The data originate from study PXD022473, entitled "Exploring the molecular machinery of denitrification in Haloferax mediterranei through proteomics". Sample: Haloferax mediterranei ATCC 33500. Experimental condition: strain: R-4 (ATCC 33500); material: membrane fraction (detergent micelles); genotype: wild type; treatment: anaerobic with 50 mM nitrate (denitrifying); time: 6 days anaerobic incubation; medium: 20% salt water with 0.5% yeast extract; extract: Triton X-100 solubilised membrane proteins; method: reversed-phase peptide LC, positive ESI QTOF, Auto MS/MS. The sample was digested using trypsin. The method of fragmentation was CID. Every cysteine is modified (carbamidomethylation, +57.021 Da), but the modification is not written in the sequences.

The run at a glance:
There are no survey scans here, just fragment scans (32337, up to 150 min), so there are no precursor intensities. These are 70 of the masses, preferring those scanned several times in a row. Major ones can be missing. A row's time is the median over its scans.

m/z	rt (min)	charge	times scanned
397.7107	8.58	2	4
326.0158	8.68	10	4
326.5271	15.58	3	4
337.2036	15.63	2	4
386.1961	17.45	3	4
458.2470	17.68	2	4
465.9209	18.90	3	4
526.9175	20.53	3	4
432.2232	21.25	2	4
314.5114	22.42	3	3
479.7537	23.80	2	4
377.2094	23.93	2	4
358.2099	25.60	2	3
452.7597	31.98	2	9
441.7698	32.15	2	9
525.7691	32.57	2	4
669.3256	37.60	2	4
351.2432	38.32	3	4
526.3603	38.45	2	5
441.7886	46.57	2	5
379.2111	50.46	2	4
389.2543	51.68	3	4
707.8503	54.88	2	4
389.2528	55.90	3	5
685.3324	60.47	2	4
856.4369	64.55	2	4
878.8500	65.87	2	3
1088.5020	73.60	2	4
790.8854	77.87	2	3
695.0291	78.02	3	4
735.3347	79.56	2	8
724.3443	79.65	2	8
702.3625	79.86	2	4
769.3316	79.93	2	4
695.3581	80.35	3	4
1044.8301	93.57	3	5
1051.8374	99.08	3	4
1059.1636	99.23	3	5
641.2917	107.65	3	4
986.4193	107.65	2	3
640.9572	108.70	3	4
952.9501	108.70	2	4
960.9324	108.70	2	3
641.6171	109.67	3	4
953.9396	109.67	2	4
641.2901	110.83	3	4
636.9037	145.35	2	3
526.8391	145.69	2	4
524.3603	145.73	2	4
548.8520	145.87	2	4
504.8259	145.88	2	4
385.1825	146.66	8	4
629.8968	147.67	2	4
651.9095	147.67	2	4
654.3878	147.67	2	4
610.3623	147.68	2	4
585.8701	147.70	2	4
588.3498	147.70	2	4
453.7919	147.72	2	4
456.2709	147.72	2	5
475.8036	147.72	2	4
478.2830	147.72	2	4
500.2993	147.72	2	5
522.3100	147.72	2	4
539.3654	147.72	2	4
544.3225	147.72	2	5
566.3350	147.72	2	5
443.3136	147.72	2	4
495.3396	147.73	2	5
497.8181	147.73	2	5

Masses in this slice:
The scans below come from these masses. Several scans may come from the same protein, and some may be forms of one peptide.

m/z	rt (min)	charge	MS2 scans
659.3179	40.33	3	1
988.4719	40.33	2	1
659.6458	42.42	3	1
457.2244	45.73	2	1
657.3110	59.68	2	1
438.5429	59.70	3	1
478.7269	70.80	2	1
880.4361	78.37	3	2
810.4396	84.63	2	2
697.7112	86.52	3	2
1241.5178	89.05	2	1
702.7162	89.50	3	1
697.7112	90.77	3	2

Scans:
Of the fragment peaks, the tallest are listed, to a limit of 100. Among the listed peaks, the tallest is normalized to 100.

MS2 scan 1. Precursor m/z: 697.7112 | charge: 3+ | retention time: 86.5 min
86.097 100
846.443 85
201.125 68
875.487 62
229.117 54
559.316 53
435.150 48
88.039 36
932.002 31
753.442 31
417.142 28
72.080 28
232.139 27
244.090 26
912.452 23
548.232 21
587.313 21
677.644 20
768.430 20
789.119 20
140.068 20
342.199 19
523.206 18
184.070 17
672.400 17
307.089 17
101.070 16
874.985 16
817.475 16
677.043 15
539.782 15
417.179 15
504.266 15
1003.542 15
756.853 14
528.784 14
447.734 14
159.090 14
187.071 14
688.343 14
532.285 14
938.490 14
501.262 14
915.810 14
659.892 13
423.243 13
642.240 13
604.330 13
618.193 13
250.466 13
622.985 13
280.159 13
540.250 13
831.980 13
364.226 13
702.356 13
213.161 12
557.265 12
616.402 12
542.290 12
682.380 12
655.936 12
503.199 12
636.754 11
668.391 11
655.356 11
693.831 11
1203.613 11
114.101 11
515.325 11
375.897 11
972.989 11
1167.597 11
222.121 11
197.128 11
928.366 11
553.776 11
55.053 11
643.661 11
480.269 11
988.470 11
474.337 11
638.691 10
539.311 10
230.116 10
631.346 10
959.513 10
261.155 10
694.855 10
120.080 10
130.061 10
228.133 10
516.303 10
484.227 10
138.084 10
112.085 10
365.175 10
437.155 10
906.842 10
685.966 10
Peaks accounted for: 559.316 (y5+), 280.159 (y5++), 672.400 (y6+ +L), 668.391 (y12++), 753.442 (y14++ +GL), 817.475 (y15++ +Q), 874.985 (y16++ +S[+27.9949]), 932.002 (y17++ +N), 229.117 (b2+ +DL), 912.452 (b8+), 553.776 (b10++ +PP), 542.290 (y5-NH3+), 88.039 (a1+), 201.125 (a2+), 72.080 (immonium V), 86.097 (immonium L/I), 101.070 (immonium Q)
Sequences that fit:
#1 DLNS[+27.9949]QGLRPPVDVLPSLSR [good]
Source protein: A-type ATP synthase subunit B (atpB, I3R1D2)

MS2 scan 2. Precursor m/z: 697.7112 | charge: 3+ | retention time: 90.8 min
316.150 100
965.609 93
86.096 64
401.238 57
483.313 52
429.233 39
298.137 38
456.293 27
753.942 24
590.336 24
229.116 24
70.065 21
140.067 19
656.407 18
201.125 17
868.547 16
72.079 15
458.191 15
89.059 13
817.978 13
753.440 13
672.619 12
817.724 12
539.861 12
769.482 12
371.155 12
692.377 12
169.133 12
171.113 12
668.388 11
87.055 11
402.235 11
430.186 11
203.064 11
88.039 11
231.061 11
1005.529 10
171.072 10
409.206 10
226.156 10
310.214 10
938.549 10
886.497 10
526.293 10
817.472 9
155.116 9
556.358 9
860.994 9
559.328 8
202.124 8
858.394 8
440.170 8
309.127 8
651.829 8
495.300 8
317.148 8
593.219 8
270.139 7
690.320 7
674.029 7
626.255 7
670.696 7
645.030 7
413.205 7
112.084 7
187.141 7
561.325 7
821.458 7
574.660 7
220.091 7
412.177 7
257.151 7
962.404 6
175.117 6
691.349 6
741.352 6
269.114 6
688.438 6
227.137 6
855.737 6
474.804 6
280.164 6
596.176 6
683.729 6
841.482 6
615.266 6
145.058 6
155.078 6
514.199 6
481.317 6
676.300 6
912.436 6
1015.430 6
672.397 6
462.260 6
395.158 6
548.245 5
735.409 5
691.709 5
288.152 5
Peaks accounted for: 175.117 (y1+ +R), 462.260 (y4+ +SLS), 559.328 (y5+ +P), 280.164 (y5++), 672.397 (y6+ +L), 886.497 (y8+ +DV), 590.336 (y11++ +PPV), 668.388 (y12++ +R), 753.440 (y14++ +GL), 817.472 (y15++ +Q), 860.994 (y16++ +S), 371.155 (b3+ +[+27.9949]-DLN), 458.191 (b4+ +S), 912.436 (b8+), 440.170 (b4-H2O+), 651.829 (b12-H2O++), 229.116 (a2+), 691.709 (prec-H2O+++), 288.152 (internal-SLS), 310.214 (internal-VLP), 409.206 (internal-PPVD), 70.065 (immonium P), 72.079 (immonium V), 86.096 (immonium L/I), 87.055 (immonium N), 88.039 (immonium D), 817.978 (y15++ M+1)
Sequences that fit:
#1 [+27.9949]-DLNSQGLRPPVDVLPSLSR [tentative]
#2 DLNS[+27.9949]QGLRPPVDVLPSLSR [speculative]
Source protein: A-type ATP synthase subunit B (atpB, I3R1D2), if the peptide is right

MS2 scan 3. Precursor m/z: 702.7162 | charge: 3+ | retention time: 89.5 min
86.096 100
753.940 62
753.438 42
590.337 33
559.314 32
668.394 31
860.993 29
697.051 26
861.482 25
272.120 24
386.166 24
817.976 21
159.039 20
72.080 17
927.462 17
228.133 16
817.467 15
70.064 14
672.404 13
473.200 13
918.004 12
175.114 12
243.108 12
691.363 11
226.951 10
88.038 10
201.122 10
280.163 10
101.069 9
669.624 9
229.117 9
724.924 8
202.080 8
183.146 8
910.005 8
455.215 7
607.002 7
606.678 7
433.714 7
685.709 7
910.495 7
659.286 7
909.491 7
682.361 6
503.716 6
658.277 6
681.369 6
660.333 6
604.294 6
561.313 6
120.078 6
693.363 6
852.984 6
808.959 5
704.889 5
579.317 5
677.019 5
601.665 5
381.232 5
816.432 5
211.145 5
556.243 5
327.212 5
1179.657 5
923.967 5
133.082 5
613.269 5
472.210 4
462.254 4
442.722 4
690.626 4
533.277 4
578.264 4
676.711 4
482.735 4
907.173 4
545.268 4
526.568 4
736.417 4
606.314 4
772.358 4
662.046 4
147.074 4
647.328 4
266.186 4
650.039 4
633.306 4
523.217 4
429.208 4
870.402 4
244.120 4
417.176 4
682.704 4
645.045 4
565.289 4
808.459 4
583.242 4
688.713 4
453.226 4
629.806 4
Relative to scan 1, the neutral mass is about 15.01 Da heavier. The peaks in common include scan 1's y5+, y5++, y6+, y12++, y14++ and y15++. Shifted by that mass: that scan's b8+ to 927.462.
Peaks accounted for: 559.314 (y5+), 280.163 (y5++), 672.404 (y6+ +L), 1179.657 (y11+), 590.337 (y11++), 668.394 (y12++ +R), 724.924 (y13++ +L), 753.438 (y14++ +G), 817.467 (y15++ +Q), 860.993 (y16++ +S), 918.004 (y17++ +N), 159.039 (b1+ +[+43.0058]-D), 272.120 (b2+ +L), 386.166 (b3+ +N), 473.200 (b4+ +S), 658.277 (b6+ +QG), 927.462 (b8+ +LR), 808.459 (y15-H2O++), 808.959 (y15-NH3++), 909.491 (y17-NH3++), 583.242 (b5-H2O+), 697.051 (prec-NH3+++), 201.122 (internal-SL), 202.080 (internal-NS), 228.133 (internal-LN), 327.212 (internal-GLR), 70.064 (immonium P), 72.080 (immonium V), 86.096 (immonium L/I), 88.038 (immonium D), 101.069 (immonium Q), 753.940 (y14++ M+1)
Sequences that fit:
#1 [+43.0058]-DLNSQGLRPPVDVLPSLSR [good]
Source protein: A-type ATP synthase subunit B (atpB, I3R1D2)

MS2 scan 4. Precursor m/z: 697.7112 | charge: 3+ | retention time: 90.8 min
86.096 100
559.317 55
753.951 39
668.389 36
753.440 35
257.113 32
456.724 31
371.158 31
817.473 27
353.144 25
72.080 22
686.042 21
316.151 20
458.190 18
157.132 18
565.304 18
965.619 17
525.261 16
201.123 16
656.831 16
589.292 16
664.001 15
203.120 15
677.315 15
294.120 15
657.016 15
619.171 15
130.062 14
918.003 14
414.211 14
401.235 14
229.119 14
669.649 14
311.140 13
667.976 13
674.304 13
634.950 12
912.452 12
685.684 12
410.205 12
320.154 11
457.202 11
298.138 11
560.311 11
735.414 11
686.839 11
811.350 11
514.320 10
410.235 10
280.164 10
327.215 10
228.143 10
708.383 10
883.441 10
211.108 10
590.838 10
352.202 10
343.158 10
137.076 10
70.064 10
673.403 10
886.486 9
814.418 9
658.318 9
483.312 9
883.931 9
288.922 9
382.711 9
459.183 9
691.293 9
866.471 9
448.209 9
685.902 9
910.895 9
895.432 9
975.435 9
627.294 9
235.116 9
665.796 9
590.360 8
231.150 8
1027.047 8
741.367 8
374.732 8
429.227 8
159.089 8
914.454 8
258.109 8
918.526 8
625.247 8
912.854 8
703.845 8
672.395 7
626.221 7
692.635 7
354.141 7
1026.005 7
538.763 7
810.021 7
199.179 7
Same precursor as scan 1, but 4 min later. A modification may sit on another residue here, which would move the fragments between the two sites. The peaks in common include scan 1's b8+, y5+, y5++, y6+, y12++, y14++ and y15++.
Peaks accounted for: 559.317 (y5+), 280.164 (y5++), 672.395 (y6+ +L), 886.486 (y8+ +DV), 668.389 (y12++), 753.440 (y14++ +GL), 817.473 (y15++ +Q), 918.003 (y17++ +NS), 257.113 (b2+ +[+27.9949]-DL), 371.158 (b3+ +N), 458.190 (b4+ +S), 912.452 (b8+), 456.724 (b8++), 353.144 (b3-H2O+), 625.247 (b6-H2O+), 895.432 (b8-NH3+), 448.209 (b8-NH3++), 229.119 (a2+), 343.158 (a3+), 327.215 (internal-GLR), 70.064 (immonium P), 72.080 (immonium V), 86.096 (immonium L/I)
Sequences that fit:
#1 [+27.9949]-DLNSQGLRPPVDVLPSLSR [fair]
Source protein: A-type ATP synthase subunit B (atpB, I3R1D2), if the peptide is right

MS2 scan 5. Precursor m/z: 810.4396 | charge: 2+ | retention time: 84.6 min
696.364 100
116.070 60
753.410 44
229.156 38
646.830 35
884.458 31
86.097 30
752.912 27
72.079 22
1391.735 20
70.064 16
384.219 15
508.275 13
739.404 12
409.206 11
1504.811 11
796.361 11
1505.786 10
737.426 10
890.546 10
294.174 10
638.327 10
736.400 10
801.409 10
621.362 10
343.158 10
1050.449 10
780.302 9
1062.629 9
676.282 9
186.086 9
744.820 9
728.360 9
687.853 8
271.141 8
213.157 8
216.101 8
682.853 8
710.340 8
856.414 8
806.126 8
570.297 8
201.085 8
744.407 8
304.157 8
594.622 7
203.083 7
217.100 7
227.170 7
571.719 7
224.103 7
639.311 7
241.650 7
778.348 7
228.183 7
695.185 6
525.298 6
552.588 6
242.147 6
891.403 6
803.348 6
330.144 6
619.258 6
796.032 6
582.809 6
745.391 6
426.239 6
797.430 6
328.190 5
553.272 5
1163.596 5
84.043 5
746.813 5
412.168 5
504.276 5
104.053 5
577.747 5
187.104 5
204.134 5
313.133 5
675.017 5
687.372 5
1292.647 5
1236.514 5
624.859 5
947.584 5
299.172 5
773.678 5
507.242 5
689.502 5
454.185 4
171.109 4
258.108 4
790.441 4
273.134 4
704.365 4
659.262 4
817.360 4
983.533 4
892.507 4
Peaks accounted for: 116.070 (y1+ +P), 229.156 (y2+ +L), 892.507 (y8+), 1062.629 (y10+ +GL), 343.158 (b3+ +DLN), 728.360 (b7+), 884.458 (b8+ +R), 1292.647 (b12+), 646.830 (b12++), 1391.735 (b13+ +V), 696.364 (b13++), 1504.811 (b14+ +L), 752.912 (b14++), 621.362 (y6-H2O+), 710.340 (b7-H2O+), 638.327 (b12-NH3++), 687.372 (b13-H2O++), 687.853 (b13-NH3++), 744.407 (b14-NH3++), 186.086 (internal-QG), 299.172 (internal-QGL), 409.206 (internal-PPVD), 508.275 (internal-PPVDV), 70.064 (immonium P), 72.079 (immonium V), 84.043 (immonium Q-NH3), 86.097 (immonium L/I), 753.410 (b14++ M+1)
Sequences that fit:
#1 DLNSQGLRPPVDVLP [firm]
Source protein: A-type ATP synthase subunit B (atpB, I3R1D2)

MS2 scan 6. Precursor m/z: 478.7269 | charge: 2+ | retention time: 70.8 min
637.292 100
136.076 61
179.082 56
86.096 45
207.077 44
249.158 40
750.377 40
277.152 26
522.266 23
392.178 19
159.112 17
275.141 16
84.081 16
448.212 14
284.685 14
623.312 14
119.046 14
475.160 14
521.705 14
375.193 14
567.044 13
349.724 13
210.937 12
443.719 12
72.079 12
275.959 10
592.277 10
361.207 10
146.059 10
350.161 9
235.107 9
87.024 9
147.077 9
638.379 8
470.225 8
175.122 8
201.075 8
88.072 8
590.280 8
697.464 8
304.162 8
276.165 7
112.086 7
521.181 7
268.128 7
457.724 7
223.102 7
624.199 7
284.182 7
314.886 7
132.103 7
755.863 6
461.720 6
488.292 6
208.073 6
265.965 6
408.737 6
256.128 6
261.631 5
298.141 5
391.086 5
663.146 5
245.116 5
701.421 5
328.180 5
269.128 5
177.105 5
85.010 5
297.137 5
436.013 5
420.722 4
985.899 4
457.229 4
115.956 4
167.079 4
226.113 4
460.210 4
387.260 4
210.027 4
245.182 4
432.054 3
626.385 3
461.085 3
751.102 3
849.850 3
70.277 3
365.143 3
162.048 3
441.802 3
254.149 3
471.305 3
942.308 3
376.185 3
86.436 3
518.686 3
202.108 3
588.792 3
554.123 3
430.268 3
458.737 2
Peaks accounted for: 175.122 (y1+ +R), 304.162 (y2+ +E), 375.193 (y3+ +A), 522.266 (y4+ +F), 637.292 (y5+ +D), 750.377 (y6+ +L), 207.077 (b1+ +[+43.0058]-Y), 179.082 (a1+), 376.185 (internal-LDF), 86.096 (immonium L/I), 112.086 (immonium R-NH3), 136.076 (immonium Y)
Sequences that fit:
#1 [+43.0058]-YLDFAER [good]
Source protein: A-type ATP synthase subunit B (atpB, I3R1D2)

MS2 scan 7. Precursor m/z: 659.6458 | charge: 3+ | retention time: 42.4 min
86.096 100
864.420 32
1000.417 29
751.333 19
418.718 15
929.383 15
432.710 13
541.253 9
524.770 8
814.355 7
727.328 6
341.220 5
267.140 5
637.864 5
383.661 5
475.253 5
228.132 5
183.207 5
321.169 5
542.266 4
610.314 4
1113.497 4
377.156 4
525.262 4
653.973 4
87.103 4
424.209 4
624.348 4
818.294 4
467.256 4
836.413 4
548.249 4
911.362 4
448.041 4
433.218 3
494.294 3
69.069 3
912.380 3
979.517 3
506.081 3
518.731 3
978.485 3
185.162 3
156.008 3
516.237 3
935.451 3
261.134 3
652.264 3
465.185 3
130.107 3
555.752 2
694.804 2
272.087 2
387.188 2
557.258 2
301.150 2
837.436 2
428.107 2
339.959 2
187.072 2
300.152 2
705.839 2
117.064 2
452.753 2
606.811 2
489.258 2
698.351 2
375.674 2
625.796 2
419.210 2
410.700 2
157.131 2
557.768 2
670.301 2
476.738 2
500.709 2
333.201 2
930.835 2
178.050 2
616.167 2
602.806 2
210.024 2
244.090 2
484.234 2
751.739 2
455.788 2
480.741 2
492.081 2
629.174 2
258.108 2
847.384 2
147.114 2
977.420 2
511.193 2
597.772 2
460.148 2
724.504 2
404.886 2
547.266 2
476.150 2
Peaks accounted for: 147.114 (y1+ +K), 321.169 (y3+ +SS), 484.234 (y4+ +Y), 541.253 (y5+ +G), 670.301 (y6+ +E), 727.328 (y7+ +G), 814.355 (y8+ +S), 929.383 (y9+ +D), 465.185 (y9++), 1000.417 (y10+ +A), 500.709 (y10++), 1113.497 (y11+ +I), 557.258 (y11++), 751.333 (b7+), 864.420 (b8+ +I), 432.710 (b8++), 489.258 (b9++ +I), 524.770 (b10++ +A), 625.796 (b12++ +DS), 911.362 (y9-H2O+), 548.249 (y11-H2O++), 847.384 (b8-NH3+), 424.209 (b8-NH3++), 480.741 (b9-NH3++), 185.162 (a2+), 653.973 (prec-NH3+++), 187.072 (internal-AD), 228.132 (internal-NI), 244.090 (internal-GEG), 300.152 (internal-IAD), 387.188 (internal-IADS), 86.096 (immonium L/I)
Sequences that fit:
#1 LVHDN[+0.9840]GNIIADSGEGYSSK [fair]
#2 LVHDNGN[+0.9840]IIADSGEGYSSK [speculative]
Source protein: DUF1508 domain-containing protein (HFX_2916, I3R8M6)

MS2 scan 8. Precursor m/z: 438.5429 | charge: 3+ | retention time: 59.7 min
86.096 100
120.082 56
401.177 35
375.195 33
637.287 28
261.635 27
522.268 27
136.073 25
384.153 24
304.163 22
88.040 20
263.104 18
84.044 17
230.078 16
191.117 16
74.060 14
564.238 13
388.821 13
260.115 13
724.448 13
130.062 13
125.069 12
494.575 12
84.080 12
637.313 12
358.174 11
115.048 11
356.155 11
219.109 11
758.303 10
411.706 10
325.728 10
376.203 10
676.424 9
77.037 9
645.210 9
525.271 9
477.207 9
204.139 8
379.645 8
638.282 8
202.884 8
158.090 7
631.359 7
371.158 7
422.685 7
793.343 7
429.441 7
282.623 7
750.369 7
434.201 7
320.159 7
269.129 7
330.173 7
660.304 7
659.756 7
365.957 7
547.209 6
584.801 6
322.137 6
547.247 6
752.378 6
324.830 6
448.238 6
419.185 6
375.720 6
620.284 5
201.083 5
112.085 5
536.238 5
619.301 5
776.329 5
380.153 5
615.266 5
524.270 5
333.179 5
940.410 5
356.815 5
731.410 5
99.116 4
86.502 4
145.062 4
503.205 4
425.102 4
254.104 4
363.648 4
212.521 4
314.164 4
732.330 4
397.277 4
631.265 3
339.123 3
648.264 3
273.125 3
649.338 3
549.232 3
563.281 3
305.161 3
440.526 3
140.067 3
Compared with scan 6, the neutral mass is about 357.17 Da heavier. The peaks in common include scan 6's y2+, y3+, y4+, y5+ and y6+. Shifted by that mass: that scan's b1+ to 564.238 (b4+ here).
Peaks accounted for: 304.163 (y2+ +ER), 375.195 (y3+ +A), 522.268 (y4+ +F), 261.635 (y4++), 637.287 (y5+ +D), 750.369 (y6+ +L), 230.078 (b2+ +DN), 401.177 (b3+ +K[+43.0058]), 564.238 (b4+ +Y), 282.623 (b4++), 158.090 (y1-NH3+), 358.174 (y3-NH3+), 384.153 (b3-NH3+), 547.209 (b4-NH3+), 660.304 (b5-NH3+), 88.040 (a1+), 191.117 (internal-FA-CO), 219.109 (internal-FA), 563.281 (internal-K[+43.0058]YLD), 84.044 (immonium E-H2O), 86.096 (immonium L/I), 112.085 (immonium R-NH3), 120.082 (immonium F), 136.073 (immonium Y)
Sequences that fit:
#1 DNK[+43.0058]YLDFAER [good]
#2 [+43.0058]-DNKYLDFAER [speculative]
Source protein: A-type ATP synthase subunit B (atpB, I3R1D2)

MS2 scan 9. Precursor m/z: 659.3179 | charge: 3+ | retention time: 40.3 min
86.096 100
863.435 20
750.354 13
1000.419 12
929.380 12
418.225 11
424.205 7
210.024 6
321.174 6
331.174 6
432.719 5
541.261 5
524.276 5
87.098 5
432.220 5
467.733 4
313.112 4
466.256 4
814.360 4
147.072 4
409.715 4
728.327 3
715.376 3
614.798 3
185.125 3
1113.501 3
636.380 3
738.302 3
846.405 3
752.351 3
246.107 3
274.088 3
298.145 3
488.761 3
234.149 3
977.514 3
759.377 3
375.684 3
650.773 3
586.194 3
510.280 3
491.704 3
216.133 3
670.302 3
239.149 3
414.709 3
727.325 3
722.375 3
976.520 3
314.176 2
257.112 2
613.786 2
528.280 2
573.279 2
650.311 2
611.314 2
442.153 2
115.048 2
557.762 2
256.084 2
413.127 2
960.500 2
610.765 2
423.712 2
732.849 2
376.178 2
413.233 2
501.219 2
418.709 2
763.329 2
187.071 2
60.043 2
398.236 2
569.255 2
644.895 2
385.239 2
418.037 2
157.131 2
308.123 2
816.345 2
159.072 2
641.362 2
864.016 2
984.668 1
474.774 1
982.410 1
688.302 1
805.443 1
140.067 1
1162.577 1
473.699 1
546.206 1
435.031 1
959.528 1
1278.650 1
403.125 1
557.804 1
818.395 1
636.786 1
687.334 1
Peaks accounted for: 234.149 (y2+ +SK), 321.174 (y3+ +S), 541.261 (y5+ +GY), 670.302 (y6+ +E), 727.325 (y7+ +G), 814.360 (y8+ +S), 929.380 (y9+ +D), 1000.419 (y10+ +A), 1113.501 (y11+ +I), 750.354 (b7+), 375.684 (b7++), 863.435 (b8+ +I), 432.220 (b8++), 976.520 (b9+ +I), 488.761 (b9++), 524.276 (b10++ +A), 1162.577 (b11+ +D), 216.133 (y2-H2O+), 982.410 (y10-H2O+), 491.704 (y10-H2O++), 846.405 (b8-NH3+), 423.712 (b8-NH3++), 573.279 (b11-NH3++), 187.071 (internal-AD), 308.123 (internal-GYS), 398.236 (internal-GNII), 60.043 (immonium S), 86.096 (immonium L/I), 432.719 (b8++ M+1)
Sequences that fit:
#1 LVHDNGNIIADSGEGYSSK [firm]
Source protein: DUF1508 domain-containing protein (HFX_2916, I3R8M6)

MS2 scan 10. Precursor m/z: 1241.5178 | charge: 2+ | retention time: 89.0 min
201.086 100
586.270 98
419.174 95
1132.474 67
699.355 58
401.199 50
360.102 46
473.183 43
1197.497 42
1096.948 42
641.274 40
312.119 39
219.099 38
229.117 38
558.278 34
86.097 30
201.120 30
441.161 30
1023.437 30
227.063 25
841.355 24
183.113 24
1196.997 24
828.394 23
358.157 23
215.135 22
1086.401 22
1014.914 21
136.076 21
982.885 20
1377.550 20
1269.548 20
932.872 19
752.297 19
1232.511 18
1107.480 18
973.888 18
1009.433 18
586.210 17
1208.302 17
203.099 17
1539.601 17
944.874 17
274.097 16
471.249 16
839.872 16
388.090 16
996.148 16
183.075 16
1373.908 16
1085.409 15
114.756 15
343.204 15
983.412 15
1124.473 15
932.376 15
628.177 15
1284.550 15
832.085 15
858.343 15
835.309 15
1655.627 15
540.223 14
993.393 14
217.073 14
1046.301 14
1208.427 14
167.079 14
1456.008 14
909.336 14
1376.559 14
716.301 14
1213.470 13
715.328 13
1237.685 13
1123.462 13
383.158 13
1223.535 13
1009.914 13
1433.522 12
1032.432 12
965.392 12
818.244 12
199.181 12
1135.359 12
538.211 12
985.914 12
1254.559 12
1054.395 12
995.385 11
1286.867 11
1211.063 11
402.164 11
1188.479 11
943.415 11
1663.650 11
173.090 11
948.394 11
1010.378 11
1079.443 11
Peaks accounted for: 312.119 (y3+ +AE[+21.9819]A), 441.161 (y4+ +E), 540.223 (y5+ +V), 641.274 (y6+ +T), 841.355 (y8+ +AE), 1085.409 (y10+ +ED), 1213.470 (y11+ +Q), 1376.559 (y12+ +Y), 1539.601 (y13+ +Y), 229.117 (b2+ +ID), 358.157 (b3+ +E), 473.183 (b4+ +D), 586.270 (b5+ +L), 699.355 (b6+ +I), 828.394 (b7+ +E), 943.415 (b8+ +D), 1269.548 (b10+ +YY), 752.297 (y7-H2O+), 201.120 (a2+), 558.278 (a5+), 1232.511 (prec-H2O++), 360.102 (internal-DED), 401.199 (internal-AETV), 86.097 (immonium L/I), 136.076 (immonium Y)
Sequences that fit:
#1 IDEDLIEDYYQEDAETVEAEA with a sodium ion in place of a proton (+21.982 Da) (unlocalised) [good]
Source protein: A-type ATP synthase subunit B (atpB, I3R1D2)

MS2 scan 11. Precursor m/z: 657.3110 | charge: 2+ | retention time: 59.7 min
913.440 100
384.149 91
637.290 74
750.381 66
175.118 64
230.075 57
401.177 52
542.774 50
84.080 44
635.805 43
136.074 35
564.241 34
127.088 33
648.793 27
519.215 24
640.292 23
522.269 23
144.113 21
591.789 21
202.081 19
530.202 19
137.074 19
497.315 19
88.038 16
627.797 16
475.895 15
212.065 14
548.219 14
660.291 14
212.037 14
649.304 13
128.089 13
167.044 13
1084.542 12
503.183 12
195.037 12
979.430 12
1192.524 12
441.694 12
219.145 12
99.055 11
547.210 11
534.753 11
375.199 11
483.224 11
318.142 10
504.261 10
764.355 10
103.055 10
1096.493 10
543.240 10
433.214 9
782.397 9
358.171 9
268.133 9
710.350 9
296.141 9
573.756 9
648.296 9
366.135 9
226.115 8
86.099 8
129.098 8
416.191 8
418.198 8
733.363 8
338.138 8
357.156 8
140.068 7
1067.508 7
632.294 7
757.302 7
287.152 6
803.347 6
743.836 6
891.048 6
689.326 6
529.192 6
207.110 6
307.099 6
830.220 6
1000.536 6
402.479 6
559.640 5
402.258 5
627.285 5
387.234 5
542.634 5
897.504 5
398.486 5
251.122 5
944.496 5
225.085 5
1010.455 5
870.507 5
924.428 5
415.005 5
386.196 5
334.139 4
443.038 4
Same neutral mass as scan 8, in a different charge state and at about the same time. The peaks in common include that scan's b2+, b3+, b4+, y3+, y4+, y5+ and y6+.
Peaks accounted for: 175.118 (y1+ +R), 375.199 (y3+ +AE), 522.269 (y4+ +F), 637.290 (y5+ +D), 750.381 (y6+ +L), 913.440 (y7+ +Y), 1084.542 (y8+ +K[+43.0058]), 542.774 (y8++), 230.075 (b2+ +DN), 401.177 (b3+ +K[+43.0058]), 564.241 (b4+ +Y), 1010.455 (b8+), 358.171 (y3-NH3+), 504.261 (y4-H2O+), 1067.508 (y8-NH3+), 212.065 (b2-H2O+), 384.149 (b3-NH3+), 547.210 (b4-NH3+), 660.291 (b5-NH3+), 88.038 (a1+), 202.081 (a2+), 648.296 (prec-H2O++), 648.793 (prec-NH3++), 334.139 (internal-DFA), 86.099 (immonium L/I), 136.074 (immonium Y)
Sequences that fit:
#1 DNK[+43.0058]YLDFAER [good]
Source protein: A-type ATP synthase subunit B (atpB, I3R1D2)

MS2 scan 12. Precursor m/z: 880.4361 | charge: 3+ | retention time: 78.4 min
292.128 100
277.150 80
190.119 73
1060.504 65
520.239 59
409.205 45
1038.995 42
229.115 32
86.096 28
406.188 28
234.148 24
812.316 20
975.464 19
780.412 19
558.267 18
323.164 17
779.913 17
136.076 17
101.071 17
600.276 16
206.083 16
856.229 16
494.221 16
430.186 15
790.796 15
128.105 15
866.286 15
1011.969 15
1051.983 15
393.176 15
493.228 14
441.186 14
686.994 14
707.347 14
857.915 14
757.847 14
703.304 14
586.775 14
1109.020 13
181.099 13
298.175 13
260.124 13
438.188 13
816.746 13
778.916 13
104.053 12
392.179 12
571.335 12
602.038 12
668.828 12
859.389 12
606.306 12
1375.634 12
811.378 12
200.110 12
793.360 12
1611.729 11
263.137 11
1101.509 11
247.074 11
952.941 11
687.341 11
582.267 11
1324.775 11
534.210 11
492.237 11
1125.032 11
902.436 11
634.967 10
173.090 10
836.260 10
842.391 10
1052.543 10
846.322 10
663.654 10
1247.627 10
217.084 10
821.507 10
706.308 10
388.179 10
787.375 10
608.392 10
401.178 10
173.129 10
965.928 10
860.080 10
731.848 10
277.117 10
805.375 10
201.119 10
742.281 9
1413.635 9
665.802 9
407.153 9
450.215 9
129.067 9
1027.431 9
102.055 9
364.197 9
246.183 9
Peaks accounted for: none made
Sequences that fit: none found

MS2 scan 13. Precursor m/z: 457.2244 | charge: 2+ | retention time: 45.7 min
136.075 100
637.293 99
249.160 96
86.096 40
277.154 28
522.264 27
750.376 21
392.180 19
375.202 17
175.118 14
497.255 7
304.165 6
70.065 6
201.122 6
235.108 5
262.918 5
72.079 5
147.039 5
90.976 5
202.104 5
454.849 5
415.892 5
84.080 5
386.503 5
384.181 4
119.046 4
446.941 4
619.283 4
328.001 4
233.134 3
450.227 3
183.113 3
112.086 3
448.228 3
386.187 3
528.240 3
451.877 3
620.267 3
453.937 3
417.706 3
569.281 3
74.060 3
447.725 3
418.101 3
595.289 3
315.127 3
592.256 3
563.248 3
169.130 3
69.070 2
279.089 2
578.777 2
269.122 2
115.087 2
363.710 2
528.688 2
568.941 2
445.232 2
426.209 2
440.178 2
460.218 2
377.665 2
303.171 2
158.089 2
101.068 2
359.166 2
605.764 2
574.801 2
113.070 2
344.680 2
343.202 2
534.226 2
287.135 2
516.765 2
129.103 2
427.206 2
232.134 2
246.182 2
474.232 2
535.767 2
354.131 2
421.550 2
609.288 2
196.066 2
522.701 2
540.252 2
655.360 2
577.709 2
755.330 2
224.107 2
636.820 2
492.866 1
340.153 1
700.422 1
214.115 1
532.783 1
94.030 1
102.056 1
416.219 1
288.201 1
Relative to scan 6, the neutral mass is about 43.00 Da lighter. Recurring here: that scan's y1+, y2+, y3+, y4+, y5+ and y6+.
Peaks accounted for: 175.118 (y1+ +R), 304.165 (y2+ +E), 375.202 (y3+ +A), 522.264 (y4+ +F), 637.293 (y5+ +D), 750.376 (y6+ +L), 277.154 (b2+ +YL), 392.180 (b3+ +D), 287.135 (y2-NH3+), 619.283 (y5-H2O+), 620.267 (y5-NH3+), 249.160 (a2+), 86.096 (immonium L/I), 102.056 (immonium E), 112.086 (immonium R-NH3), 136.075 (immonium Y)
Sequences that fit:
#1 YLDFAER [firm]
Source protein: A-type ATP synthase subunit B (atpB, I3R1D2)

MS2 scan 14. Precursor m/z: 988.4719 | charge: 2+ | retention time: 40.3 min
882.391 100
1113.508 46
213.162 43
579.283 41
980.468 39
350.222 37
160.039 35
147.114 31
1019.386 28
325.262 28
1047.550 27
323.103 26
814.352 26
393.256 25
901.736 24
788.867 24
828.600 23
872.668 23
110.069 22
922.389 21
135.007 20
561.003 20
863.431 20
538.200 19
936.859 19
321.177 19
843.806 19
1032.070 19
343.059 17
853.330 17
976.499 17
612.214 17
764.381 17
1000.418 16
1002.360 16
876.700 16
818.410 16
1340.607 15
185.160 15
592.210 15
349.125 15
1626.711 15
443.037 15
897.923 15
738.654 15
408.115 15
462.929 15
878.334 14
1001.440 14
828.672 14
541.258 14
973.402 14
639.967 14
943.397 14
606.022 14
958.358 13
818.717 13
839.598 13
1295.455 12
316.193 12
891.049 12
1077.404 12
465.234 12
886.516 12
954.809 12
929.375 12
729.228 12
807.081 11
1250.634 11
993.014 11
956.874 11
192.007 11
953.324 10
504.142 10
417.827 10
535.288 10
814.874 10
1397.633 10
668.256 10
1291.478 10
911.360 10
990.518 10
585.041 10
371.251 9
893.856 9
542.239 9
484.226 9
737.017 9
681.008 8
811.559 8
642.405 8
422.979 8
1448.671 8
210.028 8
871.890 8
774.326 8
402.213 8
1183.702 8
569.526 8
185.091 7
Same neutral mass as scan 9, at another charge and at about the same time. Shared peaks include that scan's b8+, b9+, y3+, y5+, y8+, y9+, y10+ and y11+.
Peaks accounted for: 147.114 (y1+ +K), 321.177 (y3+ +SS), 541.258 (y5+ +GY), 814.352 (y8+ +SGE), 929.375 (y9+ +D), 1000.418 (y10+ +A), 1113.508 (y11+ +I), 1340.607 (y13+ +NI), 1397.633 (y14+ +G), 1626.711 (y16+ +DN), 882.391 (y17++ +H), 213.162 (b2+ +LV), 350.222 (b3+ +H), 465.234 (b4+ +D), 579.283 (b5+ +N), 863.431 (b8+ +GNI), 976.499 (b9+ +I), 1047.550 (b10+ +A), 871.890 (b17++), 911.360 (y9-H2O+), 110.069 (immonium H)
Sequences that fit:
#1 LVHDNGNIIADSGEGYSSK [firm]
Source protein: DUF1508 domain-containing protein (HFX_2916, I3R8M6)

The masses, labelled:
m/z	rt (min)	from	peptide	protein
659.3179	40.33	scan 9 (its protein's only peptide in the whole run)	LVHDNGNIIADSGEGYSSK	DUF1508 domain-containing protein (I3R8M6) (rests on one peptide)
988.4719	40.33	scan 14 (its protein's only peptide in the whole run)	LVHDNGNIIADSGEGYSSK	DUF1508 domain-containing protein (I3R8M6) (rests on one peptide)
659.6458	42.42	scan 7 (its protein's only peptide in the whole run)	LVHDN[+0.9840]GNIIADSGEGYSSK (site uncertain)	DUF1508 domain-containing protein (I3R8M6) (rests on one peptide)
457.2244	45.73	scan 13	YLDFAER	atpB
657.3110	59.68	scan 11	DNK[+43.0058]YLDFAER	atpB
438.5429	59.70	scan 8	DNK[+43.0058]YLDFAER (site uncertain)	atpB
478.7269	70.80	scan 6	[+43.0058]-YLDFAER	atpB
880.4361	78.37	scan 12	unknown	-
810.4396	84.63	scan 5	DLNSQGLRPPVDVLP	atpB
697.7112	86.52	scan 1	DLNS[+27.9949]QGLRPPVDVLPSLSR	atpB
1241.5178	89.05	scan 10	IDEDLIEDYYQEDAETVEAEA with a sodium ion in place of a proton (+21.982 Da); the site is not settled	atpB
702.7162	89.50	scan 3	[+43.0058]-DLNSQGLRPPVDVLPSLSR	atpB
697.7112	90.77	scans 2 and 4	[+27.9949]-DLNSQGLRPPVDVLPSLSR (uncertain)	atpB, if the peptide is right

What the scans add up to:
- Scans 1, 3, 5, 6, 8, 10, 11 and 13: 5 peptides of A-type ATP synthase subunit B (atpB, I3R1D2). These scans cover residues 335-353, 401-410 and 448-468 of its 468 residues. Scans 2 and 4 may belong here too.